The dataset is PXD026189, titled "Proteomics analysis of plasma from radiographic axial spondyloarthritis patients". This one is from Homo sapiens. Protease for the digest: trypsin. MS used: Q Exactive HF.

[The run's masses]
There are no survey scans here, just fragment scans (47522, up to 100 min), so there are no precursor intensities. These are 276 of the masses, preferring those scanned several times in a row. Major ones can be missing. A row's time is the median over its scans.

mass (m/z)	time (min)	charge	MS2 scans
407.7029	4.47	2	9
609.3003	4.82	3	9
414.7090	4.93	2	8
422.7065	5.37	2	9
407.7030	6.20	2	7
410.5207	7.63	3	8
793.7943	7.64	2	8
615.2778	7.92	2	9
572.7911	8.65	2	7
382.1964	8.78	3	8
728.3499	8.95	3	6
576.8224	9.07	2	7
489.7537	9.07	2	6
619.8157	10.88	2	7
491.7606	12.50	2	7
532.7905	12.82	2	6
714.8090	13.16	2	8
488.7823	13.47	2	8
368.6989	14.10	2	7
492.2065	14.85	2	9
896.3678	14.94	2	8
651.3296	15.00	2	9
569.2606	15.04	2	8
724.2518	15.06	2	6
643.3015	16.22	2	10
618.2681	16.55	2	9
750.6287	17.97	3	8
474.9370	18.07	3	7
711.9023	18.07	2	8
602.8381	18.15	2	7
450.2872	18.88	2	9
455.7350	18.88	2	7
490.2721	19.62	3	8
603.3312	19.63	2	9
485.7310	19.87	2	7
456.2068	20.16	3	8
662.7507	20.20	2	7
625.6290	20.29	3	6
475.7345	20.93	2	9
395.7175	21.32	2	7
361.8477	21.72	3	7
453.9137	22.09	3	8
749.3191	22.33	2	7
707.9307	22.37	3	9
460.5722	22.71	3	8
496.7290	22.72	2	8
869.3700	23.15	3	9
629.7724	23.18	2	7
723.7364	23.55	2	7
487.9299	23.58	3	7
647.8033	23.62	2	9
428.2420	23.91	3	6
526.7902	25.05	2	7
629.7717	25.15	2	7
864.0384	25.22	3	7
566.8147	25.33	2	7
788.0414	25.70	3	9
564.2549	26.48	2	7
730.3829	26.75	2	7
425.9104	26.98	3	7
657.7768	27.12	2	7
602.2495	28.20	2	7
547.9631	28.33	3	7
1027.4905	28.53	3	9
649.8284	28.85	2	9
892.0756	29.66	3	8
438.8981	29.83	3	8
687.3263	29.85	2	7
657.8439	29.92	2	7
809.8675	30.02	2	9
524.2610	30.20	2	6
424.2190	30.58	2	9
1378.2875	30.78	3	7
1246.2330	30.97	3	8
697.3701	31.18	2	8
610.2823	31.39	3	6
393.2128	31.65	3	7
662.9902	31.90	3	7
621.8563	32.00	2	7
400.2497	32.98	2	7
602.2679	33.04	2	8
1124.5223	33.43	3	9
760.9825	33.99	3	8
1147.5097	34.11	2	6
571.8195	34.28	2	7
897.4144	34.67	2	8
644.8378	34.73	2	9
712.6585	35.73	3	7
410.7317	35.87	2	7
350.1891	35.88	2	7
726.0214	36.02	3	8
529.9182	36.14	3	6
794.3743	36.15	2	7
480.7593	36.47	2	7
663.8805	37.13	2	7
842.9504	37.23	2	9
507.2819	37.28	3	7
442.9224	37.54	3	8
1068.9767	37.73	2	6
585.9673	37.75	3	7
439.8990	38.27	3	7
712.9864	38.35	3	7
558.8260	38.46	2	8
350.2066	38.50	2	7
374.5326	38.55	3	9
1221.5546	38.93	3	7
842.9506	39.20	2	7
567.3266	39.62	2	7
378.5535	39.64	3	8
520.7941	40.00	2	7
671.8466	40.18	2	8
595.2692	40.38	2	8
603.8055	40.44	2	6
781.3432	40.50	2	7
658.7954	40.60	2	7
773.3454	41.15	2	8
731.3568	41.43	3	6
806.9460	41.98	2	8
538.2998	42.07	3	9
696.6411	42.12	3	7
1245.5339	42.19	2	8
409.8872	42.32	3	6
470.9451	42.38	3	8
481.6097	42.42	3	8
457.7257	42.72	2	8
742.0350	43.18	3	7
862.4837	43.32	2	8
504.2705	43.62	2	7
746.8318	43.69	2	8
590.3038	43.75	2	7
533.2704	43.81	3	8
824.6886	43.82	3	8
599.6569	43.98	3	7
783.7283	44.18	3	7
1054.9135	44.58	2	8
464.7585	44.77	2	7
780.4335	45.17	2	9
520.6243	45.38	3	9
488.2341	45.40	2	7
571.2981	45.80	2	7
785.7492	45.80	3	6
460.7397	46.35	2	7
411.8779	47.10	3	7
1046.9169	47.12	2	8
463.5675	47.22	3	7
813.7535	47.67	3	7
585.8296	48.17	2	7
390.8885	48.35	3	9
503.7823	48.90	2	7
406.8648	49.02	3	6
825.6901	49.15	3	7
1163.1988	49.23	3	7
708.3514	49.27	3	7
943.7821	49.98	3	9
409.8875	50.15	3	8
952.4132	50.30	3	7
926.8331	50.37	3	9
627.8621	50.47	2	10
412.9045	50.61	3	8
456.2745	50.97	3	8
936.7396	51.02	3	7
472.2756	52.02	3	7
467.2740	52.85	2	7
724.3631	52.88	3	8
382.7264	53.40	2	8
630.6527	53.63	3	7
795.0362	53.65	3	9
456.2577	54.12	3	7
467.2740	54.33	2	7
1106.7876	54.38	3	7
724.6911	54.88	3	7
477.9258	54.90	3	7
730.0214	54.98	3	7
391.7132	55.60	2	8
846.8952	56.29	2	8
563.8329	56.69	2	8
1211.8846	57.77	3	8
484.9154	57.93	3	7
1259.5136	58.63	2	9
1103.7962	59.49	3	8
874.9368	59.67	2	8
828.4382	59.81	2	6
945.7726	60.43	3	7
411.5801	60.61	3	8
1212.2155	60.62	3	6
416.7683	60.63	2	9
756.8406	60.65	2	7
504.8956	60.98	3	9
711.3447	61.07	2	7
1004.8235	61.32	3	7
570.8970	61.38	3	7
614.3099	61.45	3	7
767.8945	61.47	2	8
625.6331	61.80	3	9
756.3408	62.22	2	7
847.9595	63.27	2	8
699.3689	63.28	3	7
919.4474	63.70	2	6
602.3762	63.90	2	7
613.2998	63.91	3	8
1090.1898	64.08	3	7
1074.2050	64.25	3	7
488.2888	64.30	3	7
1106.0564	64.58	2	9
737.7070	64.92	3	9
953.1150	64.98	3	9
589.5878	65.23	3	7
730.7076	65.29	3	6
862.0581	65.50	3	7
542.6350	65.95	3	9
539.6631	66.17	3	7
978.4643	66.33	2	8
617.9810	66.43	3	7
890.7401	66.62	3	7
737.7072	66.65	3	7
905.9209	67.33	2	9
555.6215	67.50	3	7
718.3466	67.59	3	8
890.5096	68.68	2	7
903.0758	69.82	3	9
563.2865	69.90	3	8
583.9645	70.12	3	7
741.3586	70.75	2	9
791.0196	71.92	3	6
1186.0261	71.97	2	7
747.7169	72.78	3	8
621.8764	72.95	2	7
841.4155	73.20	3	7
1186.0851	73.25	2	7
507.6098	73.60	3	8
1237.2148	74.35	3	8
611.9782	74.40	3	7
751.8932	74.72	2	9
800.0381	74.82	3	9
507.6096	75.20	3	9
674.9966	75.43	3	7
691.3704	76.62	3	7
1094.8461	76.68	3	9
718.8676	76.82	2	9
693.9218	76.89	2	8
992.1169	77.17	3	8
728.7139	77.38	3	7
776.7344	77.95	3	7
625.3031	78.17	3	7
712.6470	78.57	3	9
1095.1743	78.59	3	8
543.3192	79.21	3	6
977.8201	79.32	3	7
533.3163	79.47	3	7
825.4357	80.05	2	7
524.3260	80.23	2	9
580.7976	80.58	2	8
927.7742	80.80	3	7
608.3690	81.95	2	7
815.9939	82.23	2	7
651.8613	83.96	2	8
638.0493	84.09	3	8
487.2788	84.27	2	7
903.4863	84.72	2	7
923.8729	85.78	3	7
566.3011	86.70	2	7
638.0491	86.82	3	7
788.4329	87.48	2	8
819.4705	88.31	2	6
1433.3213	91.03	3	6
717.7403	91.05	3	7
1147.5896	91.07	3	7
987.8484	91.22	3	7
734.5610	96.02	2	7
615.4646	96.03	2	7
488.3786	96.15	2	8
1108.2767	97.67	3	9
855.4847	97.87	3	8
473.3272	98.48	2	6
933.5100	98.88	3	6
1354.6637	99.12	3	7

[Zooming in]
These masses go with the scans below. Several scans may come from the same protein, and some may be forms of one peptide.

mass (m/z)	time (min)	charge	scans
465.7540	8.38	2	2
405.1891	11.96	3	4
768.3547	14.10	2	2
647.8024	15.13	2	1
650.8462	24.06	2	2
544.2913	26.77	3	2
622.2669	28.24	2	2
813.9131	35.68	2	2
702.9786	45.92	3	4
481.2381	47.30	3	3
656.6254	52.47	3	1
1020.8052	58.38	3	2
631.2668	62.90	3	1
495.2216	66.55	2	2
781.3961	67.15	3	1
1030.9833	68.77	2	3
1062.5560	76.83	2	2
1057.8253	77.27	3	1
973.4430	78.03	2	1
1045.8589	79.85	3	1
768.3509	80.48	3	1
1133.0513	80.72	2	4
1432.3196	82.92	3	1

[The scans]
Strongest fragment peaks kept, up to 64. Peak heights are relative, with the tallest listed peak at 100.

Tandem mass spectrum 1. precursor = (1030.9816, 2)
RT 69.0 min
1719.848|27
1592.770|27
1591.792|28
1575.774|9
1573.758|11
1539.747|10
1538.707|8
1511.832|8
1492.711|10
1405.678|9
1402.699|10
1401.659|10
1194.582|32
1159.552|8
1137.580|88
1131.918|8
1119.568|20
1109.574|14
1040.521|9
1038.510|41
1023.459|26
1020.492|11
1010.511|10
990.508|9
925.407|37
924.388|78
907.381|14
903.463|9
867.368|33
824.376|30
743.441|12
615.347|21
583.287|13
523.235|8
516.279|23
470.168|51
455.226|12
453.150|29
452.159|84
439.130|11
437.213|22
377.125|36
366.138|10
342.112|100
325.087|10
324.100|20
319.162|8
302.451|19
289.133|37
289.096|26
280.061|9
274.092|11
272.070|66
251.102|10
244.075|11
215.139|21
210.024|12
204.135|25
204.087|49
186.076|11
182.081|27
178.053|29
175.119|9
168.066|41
Proposed sequence: FSC[Carbamidomethyl]KPGFTIVGPNSVQC[Carbamidomethyl]Y
Probability correct: 0.99
Source protein: Complement factor H (CFH, P08603)
Peak identities:
| m/z | ion |
|---|---|
| 342.112 | y2 |
| 1137.580 | b10 |
| 452.159 | y3-H2O |
| 924.388 | y8 |
| 470.168 | y3 |
| 1038.510 | b9 |
| 925.407 | b8 |
| 289.133 | C[Carbamidomethyl]K internal |
| 377.125 | b3-H2O |
| 867.368 | y7 |
| 1194.582 | b11 |
| 824.376 | b7 |
| 453.150 | y3-NH3 |
| 1591.792 | b15 |
| 1719.848 | b16 |
| 182.081 | y1 |
| 1023.459 | y9 |
| 289.096 | QC[Carbamidomethyl] internal |
| 516.279 | PGFTI internal |
| 615.347 | PGFTIV internal |
| 215.139 | TI internal |
| 1119.568 | b10-H2O |
| 324.100 | y2-H2O |
| 1109.574 | a10 |
| 1020.492 | b9-H2O |
| 1573.758 | b15-H2O |
| 1492.711 | b14 |
| 1010.511 | a9 |
| 1405.678 | b13 |
| 523.235 | b4 |
| 1538.707 | y14 |

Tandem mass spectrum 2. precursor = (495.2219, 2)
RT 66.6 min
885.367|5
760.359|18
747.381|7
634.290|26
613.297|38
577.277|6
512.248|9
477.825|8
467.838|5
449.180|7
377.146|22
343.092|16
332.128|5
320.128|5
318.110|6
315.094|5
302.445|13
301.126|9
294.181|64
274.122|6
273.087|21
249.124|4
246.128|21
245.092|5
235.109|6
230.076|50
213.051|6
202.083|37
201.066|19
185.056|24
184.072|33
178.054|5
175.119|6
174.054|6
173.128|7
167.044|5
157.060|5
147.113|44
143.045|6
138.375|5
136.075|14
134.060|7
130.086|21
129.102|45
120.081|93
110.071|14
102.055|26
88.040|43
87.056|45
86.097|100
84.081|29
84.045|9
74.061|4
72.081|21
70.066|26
Proposed sequence: NDFTW[Dioxidation]FK
Probability correct: 0.90
Source protein: Complement factor H (CFH, P08603)
Peak identities:
| m/z | ion |
|---|---|
| 120.081 | imm. F |
| 294.181 | y2 |
| 230.076 | b2 |
| 87.056 | a1 |
| 129.102 | y1-H2O |
| 147.113 | y1 |
| 88.040 | imm. D |
| 613.297 | y4 |
| 202.083 | a2 |
| 84.081 | imm. K-NH3 |
| 377.146 | b3 |
| 130.086 | y1-NH3 |
| 760.359 | y5 |
| 512.248 | y3 |
| 213.051 | b2-NH3 |
| 249.124 | FT internal |
| 74.061 | imm. T |

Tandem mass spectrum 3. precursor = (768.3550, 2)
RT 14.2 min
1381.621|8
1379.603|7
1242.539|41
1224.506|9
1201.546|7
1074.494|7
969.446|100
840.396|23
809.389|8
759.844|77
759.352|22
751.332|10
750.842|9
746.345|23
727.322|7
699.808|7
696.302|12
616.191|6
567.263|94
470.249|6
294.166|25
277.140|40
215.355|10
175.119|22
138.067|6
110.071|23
Proposed sequence: HRTGDEITYQC[Carbamidomethyl]R
Probability correct: 0.99
Source protein: Complement factor H (CFH, P08603)
Peak identities:
| m/z | ion |
|---|---|
| 969.446 | y7 |
| 567.263 | b5 |
| 759.844 | prec-NH3++ |
| 1242.539 | y10 |
| 277.140 | b2-NH3 |
| 294.166 | b2 |
| 840.396 | y6 |
| 110.071 | imm. H |
| 175.119 | y1 |
| 759.352 | prec-H2O++ |
| 696.302 | b6 |
| 1381.621 | y11-NH3 |
| 809.389 | b7 |
| 1201.546 | b10 |
| 727.322 | y5 |

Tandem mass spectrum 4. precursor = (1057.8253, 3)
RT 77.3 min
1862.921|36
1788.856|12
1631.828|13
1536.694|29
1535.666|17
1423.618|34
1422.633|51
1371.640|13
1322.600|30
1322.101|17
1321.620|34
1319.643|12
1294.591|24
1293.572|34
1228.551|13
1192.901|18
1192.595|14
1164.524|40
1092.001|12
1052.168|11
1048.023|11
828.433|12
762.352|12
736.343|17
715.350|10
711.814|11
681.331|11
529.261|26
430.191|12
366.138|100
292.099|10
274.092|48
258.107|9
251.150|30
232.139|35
Proposed sequence: DGEKVSVLC[Carbamidomethyl]QENYLIQ[Deamidated]EGEEITC[Carbamidomethyl]KDGR with an M+1 precursor
Probability correct: 0.85
Source protein: Complement factor H (CFH, P08603)
Peak identities:
| m/z | ion |
|---|---|
| 1422.633 | y12 |
| 1164.524 | y10 |
| 232.139 | y2 |
| 1321.620 | y22++ |
| 1293.572 | y11 |
| 529.261 | b5 |
| 736.343 | y6 |
| 1228.551 | y20++ |
| 1092.001 | y18++ |
| 430.191 | b4 |
| 828.433 | b8 |
| 711.814 | y12++ |
| 715.350 | b7 |

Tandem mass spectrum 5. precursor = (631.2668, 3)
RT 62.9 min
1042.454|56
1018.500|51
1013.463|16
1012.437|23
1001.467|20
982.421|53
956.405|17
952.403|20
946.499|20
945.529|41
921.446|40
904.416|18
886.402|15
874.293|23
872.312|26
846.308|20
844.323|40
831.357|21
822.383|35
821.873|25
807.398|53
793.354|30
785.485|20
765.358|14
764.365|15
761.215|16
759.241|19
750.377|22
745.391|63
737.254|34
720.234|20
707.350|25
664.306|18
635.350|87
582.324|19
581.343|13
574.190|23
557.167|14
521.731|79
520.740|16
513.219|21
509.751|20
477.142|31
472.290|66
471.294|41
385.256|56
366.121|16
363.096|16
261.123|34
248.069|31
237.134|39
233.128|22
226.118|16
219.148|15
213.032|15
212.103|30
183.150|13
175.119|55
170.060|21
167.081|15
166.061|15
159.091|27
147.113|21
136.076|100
Proposed sequence: not identified

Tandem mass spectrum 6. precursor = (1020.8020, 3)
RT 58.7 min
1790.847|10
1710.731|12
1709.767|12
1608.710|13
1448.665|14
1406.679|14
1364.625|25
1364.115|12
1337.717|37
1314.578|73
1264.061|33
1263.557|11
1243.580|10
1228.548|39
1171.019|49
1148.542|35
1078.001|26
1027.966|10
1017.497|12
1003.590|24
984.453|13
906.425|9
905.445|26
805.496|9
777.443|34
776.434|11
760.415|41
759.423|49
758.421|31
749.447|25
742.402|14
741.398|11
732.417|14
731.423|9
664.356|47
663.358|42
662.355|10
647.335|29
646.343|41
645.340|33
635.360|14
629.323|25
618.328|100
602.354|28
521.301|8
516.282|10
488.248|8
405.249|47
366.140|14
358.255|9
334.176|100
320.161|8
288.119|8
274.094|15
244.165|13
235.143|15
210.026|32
Proposed sequence: LGYVTADGETSGSITC[Carbamidomethyl]GKDGWSAQ[Deamidated]PTC[Carbamidomethyl]IK
Probability correct: 0.85
Source protein: Complement factor H (CFH, P08603)
Peak identities:
| m/z | ion |
|---|---|
| 334.176 | b3 |
| 618.328 | y5 |
| 1314.578 | y25++ |
| 1171.019 | y22++ |
| 1228.548 | y23++ |
| 1148.542 | y10 |
| 1264.061 | y24++ |
| 1078.001 | y20++ |
| 905.445 | y8 |
| 1364.625 | y26++ isotope |
| 1448.665 | y13 |
| 1608.710 | y14 |
| 1709.767 | y15 |
| 1364.115 | y26++ |
| 1263.557 | y11 |
| 516.282 | b5-H2O |
| 906.425 | b9 |
| 320.161 | GYV internal |
| 288.119 | TAD internal |

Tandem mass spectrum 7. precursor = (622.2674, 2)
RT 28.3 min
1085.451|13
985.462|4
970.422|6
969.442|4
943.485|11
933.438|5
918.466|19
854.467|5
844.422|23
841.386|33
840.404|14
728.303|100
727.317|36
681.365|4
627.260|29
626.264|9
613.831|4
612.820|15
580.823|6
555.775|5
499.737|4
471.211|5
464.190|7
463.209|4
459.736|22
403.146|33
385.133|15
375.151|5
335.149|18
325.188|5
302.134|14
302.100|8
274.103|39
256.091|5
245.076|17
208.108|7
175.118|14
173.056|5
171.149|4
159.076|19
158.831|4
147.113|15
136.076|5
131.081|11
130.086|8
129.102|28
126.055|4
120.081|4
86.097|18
Proposed sequence: TGDEITYQ[Deamidated]C[Carbamidomethyl]R
Probability correct: 0.98
Source protein: Complement factor H (CFH, P08603)
Peak identities:
| m/z | ion |
|---|---|
| 728.303 | y5 |
| 274.103 | b3 |
| 841.386 | y6 |
| 403.146 | b4 |
| 627.260 | y4 |
| 159.076 | b2 |
| 86.097 | imm. L/I |
| 335.149 | y2 |
| 245.076 | DE internal |
| 385.133 | b4-H2O |
| 175.118 | y1 |
| 1085.451 | y8 |
| 131.081 | a2 |
| 302.100 | GDE internal |
| 464.190 | y3 |
| 970.422 | y7 |
| 136.076 | imm. Y |
| 375.151 | a4 |
| 256.091 | b3-H2O |
| 173.056 | GD internal |

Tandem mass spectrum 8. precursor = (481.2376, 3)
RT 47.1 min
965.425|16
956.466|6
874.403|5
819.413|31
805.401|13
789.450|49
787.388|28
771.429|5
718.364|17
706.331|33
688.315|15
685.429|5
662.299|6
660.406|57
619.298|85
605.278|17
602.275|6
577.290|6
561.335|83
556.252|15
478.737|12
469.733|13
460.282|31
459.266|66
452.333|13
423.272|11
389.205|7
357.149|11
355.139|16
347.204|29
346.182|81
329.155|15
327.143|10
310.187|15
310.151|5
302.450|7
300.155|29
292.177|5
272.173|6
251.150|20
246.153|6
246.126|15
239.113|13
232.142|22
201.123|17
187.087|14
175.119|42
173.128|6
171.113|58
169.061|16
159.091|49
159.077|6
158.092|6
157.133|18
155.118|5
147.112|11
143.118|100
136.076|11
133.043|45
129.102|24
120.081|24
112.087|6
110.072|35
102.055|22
Proposed sequence: EGWIHTVC[Carbamidomethyl]INGR
Probability correct: 0.99
Source protein: Complement factor H (CFH, P08603)
Peak identities:
| m/z | ion |
|---|---|
| 619.298 | y5 |
| 346.182 | y3 |
| 459.266 | y4 |
| 159.091 | imm. W |
| 133.043 | imm. C(cam) |
| 175.119 | y1 |
| 110.072 | imm. H |
| 706.331 | b6-H2O |
| 819.413 | y7 |
| 232.142 | y2 |
| 102.055 | a1 |
| 251.150 | IH internal |
| 718.364 | y6 |
| 605.278 | b5-H2O |
| 201.123 | TV internal |
| 965.425 | b8-H2O |
| 169.061 | b2-H2O |
| 355.139 | b3-H2O |
| 329.155 | y3-NH3 |
| 469.733 | y8-H2O++ |
| 239.113 | HT internal |
| 805.401 | b7-H2O |
| 478.737 | y8++ |
| 158.092 | y1-NH3 |
| 602.275 | y5-NH3 |
| 956.466 | y8 |
| 159.077 | a2 |
| 112.087 | imm. R-NH3 |
| 173.128 | TV-CO internal |
| 310.151 | y5++ |

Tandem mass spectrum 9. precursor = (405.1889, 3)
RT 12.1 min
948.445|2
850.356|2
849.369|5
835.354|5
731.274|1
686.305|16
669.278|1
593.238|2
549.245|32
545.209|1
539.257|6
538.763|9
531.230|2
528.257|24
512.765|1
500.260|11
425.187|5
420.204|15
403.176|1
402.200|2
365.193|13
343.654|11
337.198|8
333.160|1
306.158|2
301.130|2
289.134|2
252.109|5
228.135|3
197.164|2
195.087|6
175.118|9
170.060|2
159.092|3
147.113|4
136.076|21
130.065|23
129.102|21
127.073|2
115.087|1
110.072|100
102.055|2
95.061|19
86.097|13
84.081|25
Proposed sequence: HGGLYHENMR
Probability correct: 0.99
Source protein: Complement factor H (CFH, P08603)
Peak identities:
| m/z | ion |
|---|---|
| 110.072 | imm. H |
| 549.245 | y4 |
| 528.257 | b5 |
| 136.076 | imm. Y |
| 686.305 | y5 |
| 420.204 | y3 |
| 365.193 | b4 |
| 86.097 | imm. L/I |
| 343.654 | y5++ |
| 500.260 | a5 |
| 175.118 | y1 |
| 337.198 | a4 |
| 195.087 | b2 |
| 252.109 | b3 |
| 425.187 | y6++ |
| 849.369 | y6 |
| 228.135 | GGL internal |
| 306.158 | y2 |
| 289.134 | y2-NH3 |
| 531.230 | y4-H2O |
| 301.130 | YH internal |
| 102.055 | imm. E |
| 333.160 | b6++ |
| 403.176 | y3-NH3 |
| 669.278 | y5-NH3 |

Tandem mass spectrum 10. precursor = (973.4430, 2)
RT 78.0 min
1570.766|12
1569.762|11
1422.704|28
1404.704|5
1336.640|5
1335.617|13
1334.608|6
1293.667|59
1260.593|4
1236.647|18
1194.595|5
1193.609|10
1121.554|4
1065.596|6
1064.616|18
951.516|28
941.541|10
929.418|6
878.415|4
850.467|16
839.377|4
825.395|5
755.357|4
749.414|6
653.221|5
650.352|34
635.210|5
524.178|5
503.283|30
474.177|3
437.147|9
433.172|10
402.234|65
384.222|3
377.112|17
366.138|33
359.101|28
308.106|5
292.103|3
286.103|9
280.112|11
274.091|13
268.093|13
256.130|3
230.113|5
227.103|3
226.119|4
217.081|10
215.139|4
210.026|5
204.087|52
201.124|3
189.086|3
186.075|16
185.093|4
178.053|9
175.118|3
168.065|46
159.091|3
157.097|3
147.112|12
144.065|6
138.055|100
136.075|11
Proposed sequence: DTC[Carbamidomethyl]FEGGDITTVFTPSAK
Probability correct: 0.99
Source protein: Coagulation factor XI (F11, P03951)
Peak identities:
| m/z | ion |
|---|---|
| 402.234 | y4 |
| 1293.667 | y13 |
| 650.352 | y6 |
| 503.283 | y5 |
| 1422.704 | y14 |
| 951.516 | y9 |
| 359.101 | b3-H2O |
| 1236.647 | y12 |
| 377.112 | b3 |
| 850.467 | y8 |
| 1570.766 | y15 isotope |
| 147.112 | y1 |
| 1569.762 | y15 |
| 280.112 | C[Carbamidomethyl]F-CO internal |
| 217.081 | b2 |
| 437.147 | C[Carbamidomethyl]FE internal |
| 749.414 | y7 |
| 653.221 | b5 |
| 308.106 | C[Carbamidomethyl]F internal |
| 635.210 | b5-H2O |
| 1404.704 | y14-H2O |
| 524.178 | b4 |
| 185.093 | PS internal |
| 215.139 | IT internal |
| 189.086 | a2 |
| 256.130 | PSA internal |
| 157.097 | PS-CO internal |
| 384.222 | y4-H2O |
| 201.124 | y2-NH3 |

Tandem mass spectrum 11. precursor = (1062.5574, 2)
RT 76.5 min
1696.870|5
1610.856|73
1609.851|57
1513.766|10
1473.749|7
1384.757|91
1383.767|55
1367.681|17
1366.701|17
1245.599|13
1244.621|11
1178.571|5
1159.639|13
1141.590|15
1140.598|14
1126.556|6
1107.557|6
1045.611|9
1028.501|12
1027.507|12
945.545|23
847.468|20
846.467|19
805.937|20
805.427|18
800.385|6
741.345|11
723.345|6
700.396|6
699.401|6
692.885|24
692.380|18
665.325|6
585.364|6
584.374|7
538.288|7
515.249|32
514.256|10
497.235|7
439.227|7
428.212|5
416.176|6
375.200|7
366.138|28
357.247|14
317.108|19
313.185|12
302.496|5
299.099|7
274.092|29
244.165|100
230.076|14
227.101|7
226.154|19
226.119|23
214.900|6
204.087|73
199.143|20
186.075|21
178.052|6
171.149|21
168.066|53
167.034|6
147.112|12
Proposed sequence: VVNN[Deamidated]SPQPQN[Deamidated]VVFDVQIPK
Probability correct: 0.35
Other possibilities: VVNN[Deamidated]SPQ[Deamidated]PQNVVFDVQIPK (0.35); VVNN[Deamidated]SPQPQNVVFDVQ[Deamidated]IPK (0.15)
The site of the modification is ambiguous.
Source protein: Inter-alpha-trypsin inhibitor heavy chain H2 (ITIH2, P19823)
Peak identities for the leading candidate:
| m/z | ion |
|---|---|
| 244.165 | y2 |
| 1384.757 | y12 |
| 1610.856 | y14 isotope |
| 1609.851 | y14 |
| 515.249 | b5 |
| 692.885 | y12++ |
| 945.545 | y8 |
| 171.149 | a2 |
| 847.468 | y7 isotope |
| 199.143 | b2 |
| 846.467 | y7 |
| 317.108 | NN[Deamidated]S internal |
| 226.154 | y2-H2O |
| 805.427 | y14++ |
| 357.247 | y3 |
| 1159.639 | y10 |
| 147.112 | y1 |
| 313.185 | b3 |
| 584.374 | y5 |
| 497.235 | b5-H2O |
| 299.099 | NN[Deamidated]S-H2O internal |
| 416.176 | VNN[Deamidated]S internal |
| 699.401 | y6 |
| 665.325 | PQPQN[Deamidated]V internal |
| 428.212 | b4 |
| 1696.870 | y15 |

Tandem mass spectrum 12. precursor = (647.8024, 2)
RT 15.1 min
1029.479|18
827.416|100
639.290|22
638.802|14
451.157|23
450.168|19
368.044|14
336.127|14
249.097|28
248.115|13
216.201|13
Proposed sequence: QHSDPC[Carbamidomethyl]ALNPR
Probability correct: 0.60
Source protein: von Willebrand factor (VWF, P04275), if the peptide is right
Peak identities:
| m/z | ion |
|---|---|
| 827.416 | y7 |
| 249.097 | b2-NH3 |
| 451.157 | b4-NH3 |
| 639.290 | prec-NH3++ |
| 450.168 | b4-H2O |
| 1029.479 | y9 |
| 336.127 | b3-NH3 |
| 638.802 | prec-H2O++ |
| 248.115 | b2-H2O |

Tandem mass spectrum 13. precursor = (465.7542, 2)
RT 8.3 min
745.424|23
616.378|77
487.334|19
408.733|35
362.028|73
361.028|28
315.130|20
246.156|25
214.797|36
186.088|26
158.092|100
Proposed sequence: NAEELKAR
Probability correct: 0.99
Source protein: Apolipoprotein A-IV (APOA4, P06727)
Peak identities:
| m/z | ion |
|---|---|
| 158.092 | a2 |
| 616.378 | y5 |
| 408.733 | y7++ |
| 186.088 | b2 |
| 246.156 | y2 |
| 745.424 | y6 |
| 315.130 | b3 |
| 487.334 | y4 |

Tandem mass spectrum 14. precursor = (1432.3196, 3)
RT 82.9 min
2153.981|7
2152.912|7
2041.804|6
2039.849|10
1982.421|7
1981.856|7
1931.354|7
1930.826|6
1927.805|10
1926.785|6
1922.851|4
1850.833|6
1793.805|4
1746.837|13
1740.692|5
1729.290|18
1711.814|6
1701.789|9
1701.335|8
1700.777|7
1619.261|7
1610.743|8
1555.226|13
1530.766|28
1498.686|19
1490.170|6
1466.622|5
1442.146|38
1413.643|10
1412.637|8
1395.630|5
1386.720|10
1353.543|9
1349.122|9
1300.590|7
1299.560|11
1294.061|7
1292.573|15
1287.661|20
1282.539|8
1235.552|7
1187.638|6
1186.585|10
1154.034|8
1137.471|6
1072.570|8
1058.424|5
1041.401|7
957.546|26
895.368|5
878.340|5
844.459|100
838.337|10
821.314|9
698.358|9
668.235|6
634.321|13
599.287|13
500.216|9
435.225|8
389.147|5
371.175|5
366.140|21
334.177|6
Proposed sequence: AVYTC[Carbamidomethyl]NEGYQLLGEINYREC[Carbamidomethyl]DTDGWTNDIPIC[Carbamidomethyl]EVVK
Probability correct: 0.99
Source protein: Complement factor H (CFH, P08603)
Peak identities:
| m/z | ion |
|---|---|
| 844.459 | y7 |
| 1442.146 | y24++ |
| 1530.766 | y13 |
| 957.546 | y8 |
| 1287.661 | y11 |
| 1498.686 | y25++ |
| 1729.290 | y29++ |
| 1292.573 | y21++ |
| 599.287 | PIC[Carbamidomethyl]EV internal |
| 634.321 | y5 |
| 1555.226 | y26++ |
| 1746.837 | y15 |
| 1299.560 | b11 |
| 838.337 | b7 |
| 1413.643 | y23++ |
| 1349.122 | y22++ |
| 500.216 | PIC[Carbamidomethyl]E internal |
| 698.358 | PIC[Carbamidomethyl]EVV internal |
| 821.314 | b7-NH3 |
| 1610.743 | y27-NH3++ |
| 435.225 | b4 |
| 1154.034 | y19++ |
| 1282.539 | b11-NH3 |
| 1412.637 | b12 |
| 1072.570 | y9 |
| 1619.261 | y27++ |
| 1235.552 | y20++ |
| 1041.401 | b9-NH3 |
| 1700.777 | y28++ |
| 1850.833 | y31++ |
| 334.177 | b3 |
| 1490.170 | y25-NH3++ |
| 1930.826 | y32++ |
| 1711.814 | b15 |
| 1058.424 | b9 |
| 1395.630 | b12-NH3 |
| 878.340 | b8-NH3 |
| 895.368 | b8 |
| 371.175 | PIC[Carbamidomethyl] internal |
| 389.147 | C[Carbamidomethyl]EV internal |
| 1793.805 | y30++ |

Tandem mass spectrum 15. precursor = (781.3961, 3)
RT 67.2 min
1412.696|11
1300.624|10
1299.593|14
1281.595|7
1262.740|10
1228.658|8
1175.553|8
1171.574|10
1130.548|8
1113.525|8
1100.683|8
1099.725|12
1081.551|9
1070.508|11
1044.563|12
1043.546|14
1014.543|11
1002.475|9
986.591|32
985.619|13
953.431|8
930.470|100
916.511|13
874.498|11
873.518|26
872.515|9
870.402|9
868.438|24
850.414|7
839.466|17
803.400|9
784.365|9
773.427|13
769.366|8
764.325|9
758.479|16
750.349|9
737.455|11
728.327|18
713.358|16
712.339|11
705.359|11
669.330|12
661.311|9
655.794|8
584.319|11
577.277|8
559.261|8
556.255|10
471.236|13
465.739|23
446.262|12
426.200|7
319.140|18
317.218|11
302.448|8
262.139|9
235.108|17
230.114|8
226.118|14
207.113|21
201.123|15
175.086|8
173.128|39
Proposed sequence: SITC[Carbamidomethyl]IHGVW[Oxidation]TQLPQC[Carbamidomethyl]VAIDK
Probability correct: 0.90
Source protein: Complement factor H (CFH, P08603)
Peak identities:
| m/z | ion |
|---|---|
| 930.470 | y8 |
| 173.128 | a2 |
| 868.438 | b8 |
| 465.739 | y8++ |
| 201.123 | b2 |
| 1043.546 | y9 |
| 446.262 | y4 |
| 1412.696 | b12 |
| 1070.508 | b9 |
| 712.339 | b6 |
| 705.359 | y6 |
| 556.255 | PQC[Carbamidomethyl]VA internal |
| 262.139 | y2 |
| 577.277 | b10-H2O++ |
| 769.366 | b7 |
| 1281.595 | b11-H2O |

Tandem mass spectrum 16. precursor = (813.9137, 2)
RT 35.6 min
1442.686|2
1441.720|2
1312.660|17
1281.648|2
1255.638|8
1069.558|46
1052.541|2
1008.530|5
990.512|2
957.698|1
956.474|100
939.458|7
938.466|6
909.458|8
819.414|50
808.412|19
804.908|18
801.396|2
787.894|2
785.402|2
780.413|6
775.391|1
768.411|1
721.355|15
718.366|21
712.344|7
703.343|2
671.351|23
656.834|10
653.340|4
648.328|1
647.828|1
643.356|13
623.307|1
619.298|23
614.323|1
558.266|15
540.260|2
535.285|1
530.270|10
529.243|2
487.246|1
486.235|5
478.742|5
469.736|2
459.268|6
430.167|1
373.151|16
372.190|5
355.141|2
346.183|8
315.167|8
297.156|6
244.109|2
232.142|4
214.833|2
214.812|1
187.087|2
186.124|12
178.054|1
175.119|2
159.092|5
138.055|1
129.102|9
Relative to scan 8, this peptide measures about 185.12 Da heavier. Shared peaks include scan 8's y2, y3, y4, y5, y6, y7, y8 and y8++.
Proposed sequence: GKEGWIHTVC[Carbamidomethyl]INGR
Probability correct: 0.99
Source protein: Complement factor H (CFH, P08603)
Peak identities:
| m/z | ion |
|---|---|
| 956.474 | y8 |
| 819.414 | y7 |
| 1069.558 | y9 |
| 671.351 | b6 |
| 619.298 | y5 |
| 718.366 | y6 |
| 808.412 | b7 |
| 804.908 | prec-H2O++ |
| 1312.660 | y11 |
| 373.151 | EGW internal |
| 721.355 | y12++ |
| 558.266 | b5 |
| 643.356 | a6 |
| 186.124 | b2 |
| 530.270 | a5 |
| 656.834 | y11++ |
| 1255.638 | y10 |
| 346.183 | y3 |
| 909.458 | b8 |
| 315.167 | b3 |
| 939.458 | y8-NH3 |
| 712.344 | y12-H2O++ |
| 780.413 | a7 |
| 938.466 | y8-H2O |
| 459.268 | y4 |
| 297.156 | b3-H2O |
| 1008.530 | b9 |
| 159.092 | imm. W |
| 486.235 | EGWI internal |
| 478.742 | y8++ |
| 372.190 | b4 |
| 232.142 | y2 |
| 653.340 | b6-H2O |
| 1281.648 | b11 |
| 801.396 | y7-H2O |
| 469.736 | y8-H2O++ |
| 785.402 | y13++ |
| 990.512 | b9-H2O |
| 355.141 | EGW-H2O internal |
| 244.109 | GW internal |
| 540.260 | b5-H2O |
| 175.119 | y1 |
| 1052.541 | y9-NH3 |
| 535.285 | y9++ |
| 648.328 | y11-H2O++ isotope |
| 647.828 | y11-H2O++ |

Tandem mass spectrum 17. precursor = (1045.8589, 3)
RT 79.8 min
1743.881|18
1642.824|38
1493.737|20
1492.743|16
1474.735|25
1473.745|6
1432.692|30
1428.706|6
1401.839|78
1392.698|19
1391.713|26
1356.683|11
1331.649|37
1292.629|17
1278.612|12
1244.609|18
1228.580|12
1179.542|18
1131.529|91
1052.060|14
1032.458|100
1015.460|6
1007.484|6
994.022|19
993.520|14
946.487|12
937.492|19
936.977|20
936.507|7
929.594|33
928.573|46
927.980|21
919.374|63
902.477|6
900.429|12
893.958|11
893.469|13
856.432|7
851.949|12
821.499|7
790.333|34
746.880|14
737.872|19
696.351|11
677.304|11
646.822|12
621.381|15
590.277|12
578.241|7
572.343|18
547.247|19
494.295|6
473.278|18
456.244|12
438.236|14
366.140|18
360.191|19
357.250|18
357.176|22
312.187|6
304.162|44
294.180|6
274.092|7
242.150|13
Proposed sequence: SILQ[Deamidated]M[Oxidation]SLDHHIVTPLTSLVIENEAGDER with an M+1 precursor
Probability correct: 0.90
Source protein: Inter-alpha-trypsin inhibitor heavy chain H2 (ITIH2, P19823)
Peak identities:
| m/z | ion |
|---|---|
| 1032.458 | y9 |
| 1131.529 | y10 |
| 919.374 | y8 |
| 304.162 | y2 |
| 1642.824 | y15 |
| 1331.649 | y12 |
| 790.333 | y7 |
| 1432.692 | y13 |
| 1391.713 | b12 |
| 1474.735 | b13-H2O |
| 357.176 | IEN internal |
| 1493.737 | b13 isotope |
| 936.977 | b17-H2O++ |
| 994.022 | b18-NH3++ |
| 737.872 | b13-H2O++ |
| 547.247 | y5 |
| 1179.542 | b10 |
| 1244.609 | y11 |
| 1743.881 | y16 |
| 1292.629 | b11 |
| 1492.743 | b13 |
| 746.880 | b13++ |
| 993.520 | b18-H2O++ |
| 1052.060 | b19++ |
| 893.469 | b16-H2O++ |
| 590.277 | b5 |
| 851.949 | b15++ |
| 456.244 | VIEN internal |
| 646.822 | b11++ |
| 893.958 | b16-NH3++ |
| 696.351 | b12++ |
| 902.477 | b16++ |

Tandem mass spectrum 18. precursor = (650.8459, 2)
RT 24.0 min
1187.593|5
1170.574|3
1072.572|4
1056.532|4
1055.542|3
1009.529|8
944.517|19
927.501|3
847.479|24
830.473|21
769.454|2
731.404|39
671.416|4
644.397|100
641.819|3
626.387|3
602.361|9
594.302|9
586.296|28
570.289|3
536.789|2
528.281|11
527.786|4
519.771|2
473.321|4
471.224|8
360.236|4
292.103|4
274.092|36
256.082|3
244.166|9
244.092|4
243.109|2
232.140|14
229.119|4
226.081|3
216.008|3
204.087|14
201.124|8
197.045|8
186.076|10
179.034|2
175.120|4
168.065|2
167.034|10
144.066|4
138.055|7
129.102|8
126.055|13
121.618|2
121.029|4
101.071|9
Proposed sequence: IDQNVEELKGR
Probability correct: 0.99
Source protein: Apolipoprotein A-IV (APOA4, P06727)
Peak identities:
| m/z | ion |
|---|---|
| 731.404 | y6 |
| 830.473 | y7 |
| 944.517 | y8 |
| 232.140 | y2 |
| 528.281 | y9-NH3++ |
| 594.302 | y10++ |
| 602.361 | y5 |
| 101.071 | imm. Q |
| 201.124 | a2 |
| 471.224 | b4 |
| 1187.593 | y10 |
| 527.786 | y9-H2O++ |
| 360.236 | y3 |
| 1072.572 | y9 |
| 473.321 | y4 |
| 175.120 | y1 |
| 229.119 | b2 |
| 1055.542 | y9-NH3 |
| 1170.574 | y10-NH3 |
| 570.289 | b5 |
| 927.501 | y8-NH3 |
| 536.789 | y9++ |

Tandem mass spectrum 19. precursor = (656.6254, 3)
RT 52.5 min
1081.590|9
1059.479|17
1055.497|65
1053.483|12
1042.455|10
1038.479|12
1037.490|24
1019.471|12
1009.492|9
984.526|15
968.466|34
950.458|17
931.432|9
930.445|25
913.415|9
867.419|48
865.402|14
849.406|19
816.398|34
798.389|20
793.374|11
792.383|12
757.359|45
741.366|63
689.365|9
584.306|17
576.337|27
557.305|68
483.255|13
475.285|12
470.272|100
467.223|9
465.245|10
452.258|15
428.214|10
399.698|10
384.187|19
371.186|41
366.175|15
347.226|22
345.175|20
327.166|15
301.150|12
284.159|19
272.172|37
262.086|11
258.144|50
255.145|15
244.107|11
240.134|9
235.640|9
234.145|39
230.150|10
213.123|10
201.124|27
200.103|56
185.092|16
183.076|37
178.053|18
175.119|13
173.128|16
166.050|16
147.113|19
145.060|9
Proposed sequence: AQTTVTC[Carbamidomethyl]M[Oxidation]ENGW[Oxidation]SPTPR
Probability correct: 0.75
Source protein: Complement factor H (CFH, P08603), if the peptide is right
Peak identities:
| m/z | ion |
|---|---|
| 470.272 | y4 |
| 557.305 | y5 |
| 741.366 | y6-H2O |
| 200.103 | b2 |
| 371.186 | y6-H2O++ |
| 183.076 | b2-NH3 |
| 272.172 | y2 |
| 816.398 | y7 |
| 201.124 | TV internal |
| 930.445 | y8 |
| 798.389 | y7-H2O |
| 384.187 | b4-H2O |
| 584.306 | b6-H2O |
| 1059.479 | y9 |
| 173.128 | TV-CO internal |
| 185.092 | SP internal |
| 452.258 | y4-H2O |
| 255.145 | y2-NH3 |
| 175.119 | y1 |
| 483.255 | b5-H2O |
| 301.150 | b3 |
| 262.086 | TC[Carbamidomethyl] internal |
| 1042.455 | y9-NH3 |
| 399.698 | y7-H2O++ |
| 913.415 | y8-NH3 |
| 235.640 | y4++ |

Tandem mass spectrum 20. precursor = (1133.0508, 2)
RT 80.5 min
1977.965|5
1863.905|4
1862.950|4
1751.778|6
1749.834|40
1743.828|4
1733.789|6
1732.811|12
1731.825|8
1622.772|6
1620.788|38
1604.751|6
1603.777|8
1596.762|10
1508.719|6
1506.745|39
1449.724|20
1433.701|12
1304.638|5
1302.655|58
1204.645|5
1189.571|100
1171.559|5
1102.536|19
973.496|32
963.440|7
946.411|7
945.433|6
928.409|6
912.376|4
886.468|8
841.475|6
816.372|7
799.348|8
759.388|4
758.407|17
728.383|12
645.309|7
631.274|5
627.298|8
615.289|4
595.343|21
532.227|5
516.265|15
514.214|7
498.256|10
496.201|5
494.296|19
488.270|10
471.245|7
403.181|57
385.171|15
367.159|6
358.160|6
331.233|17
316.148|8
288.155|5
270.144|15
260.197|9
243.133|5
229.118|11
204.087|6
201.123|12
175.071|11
Proposed sequence: SSIDIENGFISESQYTYALK
Probability correct: 0.99
Source protein: Complement factor H (CFH, P08603)
Peak identities:
| m/z | ion |
|---|---|
| 1189.571 | y10 |
| 1302.655 | y11 |
| 403.181 | b4 |
| 1749.834 | y15 |
| 1506.745 | y13 |
| 1620.788 | y14 |
| 973.496 | y8 |
| 595.343 | y5 |
| 1449.724 | y12 |
| 1102.536 | y9 |
| 494.296 | y4 |
| 758.407 | y6 |
| 331.233 | y3 |
| 385.171 | b4-H2O |
| 516.265 | b5 |
| 270.144 | b3-H2O |
| 1732.811 | y15-NH3 |
| 201.123 | SI internal |
| 229.118 | ID internal |
| 175.071 | b2 |
| 488.270 | a5 |
| 498.256 | b5-H2O |
| 260.197 | y2 |
| 627.298 | b6-H2O |
| 1731.825 | y15-H2O |
| 316.148 | SID internal |
| 886.468 | y7 |
| 799.348 | b8-NH3 |
| 963.440 | b9 |
| 471.245 | IDIE internal |
| 946.411 | b9-NH3 |
| 816.372 | b8 |
| 645.309 | b6 |
| 945.433 | b9-H2O |
| 358.160 | DIE internal |
| 243.133 | IE internal |
| 288.155 | b3 |
| 1171.559 | y10-H2O |

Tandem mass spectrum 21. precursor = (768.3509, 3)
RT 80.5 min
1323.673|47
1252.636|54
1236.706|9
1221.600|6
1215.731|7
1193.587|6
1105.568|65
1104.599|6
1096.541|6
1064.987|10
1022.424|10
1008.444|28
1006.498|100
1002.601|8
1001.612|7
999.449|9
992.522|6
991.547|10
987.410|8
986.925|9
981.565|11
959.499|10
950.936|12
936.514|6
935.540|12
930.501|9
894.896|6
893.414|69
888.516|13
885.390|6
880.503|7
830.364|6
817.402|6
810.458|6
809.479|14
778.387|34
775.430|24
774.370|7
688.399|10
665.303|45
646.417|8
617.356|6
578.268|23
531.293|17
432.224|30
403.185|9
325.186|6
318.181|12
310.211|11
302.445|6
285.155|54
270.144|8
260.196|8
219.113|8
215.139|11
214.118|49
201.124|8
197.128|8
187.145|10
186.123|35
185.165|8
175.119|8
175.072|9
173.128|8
Proposed sequence: no reliable match

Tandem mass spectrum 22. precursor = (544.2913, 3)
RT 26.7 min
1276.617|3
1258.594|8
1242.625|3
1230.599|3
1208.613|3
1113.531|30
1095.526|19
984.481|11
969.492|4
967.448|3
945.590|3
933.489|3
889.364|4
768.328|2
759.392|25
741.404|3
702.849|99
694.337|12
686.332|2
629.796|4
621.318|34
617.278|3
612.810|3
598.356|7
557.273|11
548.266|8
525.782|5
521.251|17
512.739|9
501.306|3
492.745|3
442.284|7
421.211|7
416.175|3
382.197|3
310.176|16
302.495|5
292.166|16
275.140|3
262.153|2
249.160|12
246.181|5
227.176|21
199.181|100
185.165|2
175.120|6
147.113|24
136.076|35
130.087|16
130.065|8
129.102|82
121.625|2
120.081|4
Proposed sequence: IIYKENERFQYK
Probability correct: 0.99
Source protein: Complement factor H (CFH, P08603)
Peak identities:
| m/z | ion |
|---|---|
| 199.181 | a2 |
| 702.849 | y10++ |
| 129.102 | y1-H2O |
| 136.076 | imm. Y |
| 621.318 | y9++ |
| 1113.531 | y8 |
| 759.392 | y11++ |
| 147.113 | y1 |
| 227.176 | b2 |
| 1095.526 | y8-H2O |
| 130.087 | y1-NH3 |
| 292.166 | y2-H2O |
| 310.176 | y2 |
| 694.337 | y10-NH3++ |
| 984.481 | y7 |
| 557.273 | y8++ |
| 548.266 | y8-H2O++ |
| 421.211 | y3-NH3 |
| 120.081 | imm. F |
| 741.404 | y5 |
| 501.306 | b4-NH3 |
| 492.745 | y7++ |
| 612.810 | y9-NH3++ |

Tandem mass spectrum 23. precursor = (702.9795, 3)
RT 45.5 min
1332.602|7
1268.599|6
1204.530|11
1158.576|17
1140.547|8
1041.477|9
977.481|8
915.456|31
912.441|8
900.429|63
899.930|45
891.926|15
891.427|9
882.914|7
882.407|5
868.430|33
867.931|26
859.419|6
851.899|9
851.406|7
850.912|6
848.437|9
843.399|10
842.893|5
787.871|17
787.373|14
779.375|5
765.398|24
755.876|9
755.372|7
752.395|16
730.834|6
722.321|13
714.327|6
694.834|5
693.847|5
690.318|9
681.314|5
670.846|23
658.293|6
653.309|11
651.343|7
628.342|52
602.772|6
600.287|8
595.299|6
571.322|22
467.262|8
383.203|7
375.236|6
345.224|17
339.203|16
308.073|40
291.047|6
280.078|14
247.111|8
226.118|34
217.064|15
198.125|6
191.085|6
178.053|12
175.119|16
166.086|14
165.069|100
Proposed sequence: IC[Carbamidomethyl]EEYITGKFDPQDM[Oxidation]DK with an M+2 precursor
Probability correct: 0.45
Source protein: Protein unc-45 homolog B (UNC45B, Q8IWX7), if the peptide is right
Peak identities:
| m/z | ion |
|---|---|
| 787.871 | y13++ isotope |
| 787.373 | y13++ |
| 843.399 | y14-H2O++ isotope |
| 851.899 | y14++ |
| 842.893 | y14-H2O++ |

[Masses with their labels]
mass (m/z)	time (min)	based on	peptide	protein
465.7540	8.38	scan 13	NAEELKAR	APOA4
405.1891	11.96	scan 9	HGGLYHENMR	CFH
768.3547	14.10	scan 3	HRTGDEITYQC[Carbamidomethyl]R	CFH
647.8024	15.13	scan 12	QHSDPC[Carbamidomethyl]ALNPR (uncertain)	VWF, if the peptide is right
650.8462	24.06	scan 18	IDQNVEELKGR	APOA4
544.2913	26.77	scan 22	IIYKENERFQYK	CFH
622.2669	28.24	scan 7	TGDEITYQ[Deamidated]C[Carbamidomethyl]R	CFH
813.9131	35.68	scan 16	GKEGWIHTVC[Carbamidomethyl]INGR	CFH
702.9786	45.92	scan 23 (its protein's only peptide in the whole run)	IC[Carbamidomethyl]EEYITGKFDPQDM[Oxidation]DK with an M+2 precursor (only a guess)	UNC45B, if the peptide is right (rests on one peptide)
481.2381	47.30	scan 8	EGWIHTVC[Carbamidomethyl]INGR	CFH
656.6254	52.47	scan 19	AQTTVTC[Carbamidomethyl]M[Oxidation]ENGW[Oxidation]SPTPR (uncertain)	CFH, if the peptide is right
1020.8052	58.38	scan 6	LGYVTADGETSGSITC[Carbamidomethyl]GKDGWSAQ[Deamidated]PTC[Carbamidomethyl]IK	CFH
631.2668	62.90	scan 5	unknown	-
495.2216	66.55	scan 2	NDFTW[Dioxidation]FK	CFH
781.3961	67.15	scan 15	SITC[Carbamidomethyl]IHGVW[Oxidation]TQLPQC[Carbamidomethyl]VAIDK	CFH
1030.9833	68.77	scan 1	FSC[Carbamidomethyl]KPGFTIVGPNSVQC[Carbamidomethyl]Y	CFH
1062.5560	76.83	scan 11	VVNN[Deamidated]SPQPQN[Deamidated]VVFDVQIPK (site uncertain)	ITIH2
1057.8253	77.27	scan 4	DGEKVSVLC[Carbamidomethyl]QENYLIQ[Deamidated]EGEEITC[Carbamidomethyl]KDGR with an M+1 precursor	CFH
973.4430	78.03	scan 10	DTC[Carbamidomethyl]FEGGDITTVFTPSAK	F11
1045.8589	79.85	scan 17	SILQ[Deamidated]M[Oxidation]SLDHHIVTPLTSLVIENEAGDER with an M+1 precursor	ITIH2
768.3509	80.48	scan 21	unknown	-
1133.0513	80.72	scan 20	SSIDIENGFISESQYTYALK	CFH
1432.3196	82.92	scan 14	AVYTC[Carbamidomethyl]NEGYQLLGEINYREC[Carbamidomethyl]DTDGWTNDIPIC[Carbamidomethyl]EVVK	CFH

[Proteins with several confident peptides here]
- Scans 1, 2, 3, 4, 6, 7, 8, 9, 14, 15, 16, 20 and 22: 13 peptides of Complement factor H (CFH, P08603). These scans cover residues 110-145, 225-236, 284-295, 332-341, 451-470, 479-507, 521-527, 595-612, 730-749, 783-796 and 831-857 of its 1231 residues. Scan 19 may belong here too.
- Scans 11 and 17: 2 peptides of Inter-alpha-trypsin inhibitor heavy chain H2 (ITIH2, P19823). These scans cover residues 94-112 and 611-638 of its 946 residues.
- Scans 13 and 18: 2 peptides of Apolipoprotein A-IV (APOA4, P06727). These scans cover residues 190-200 and 248-255 of its 396 residues.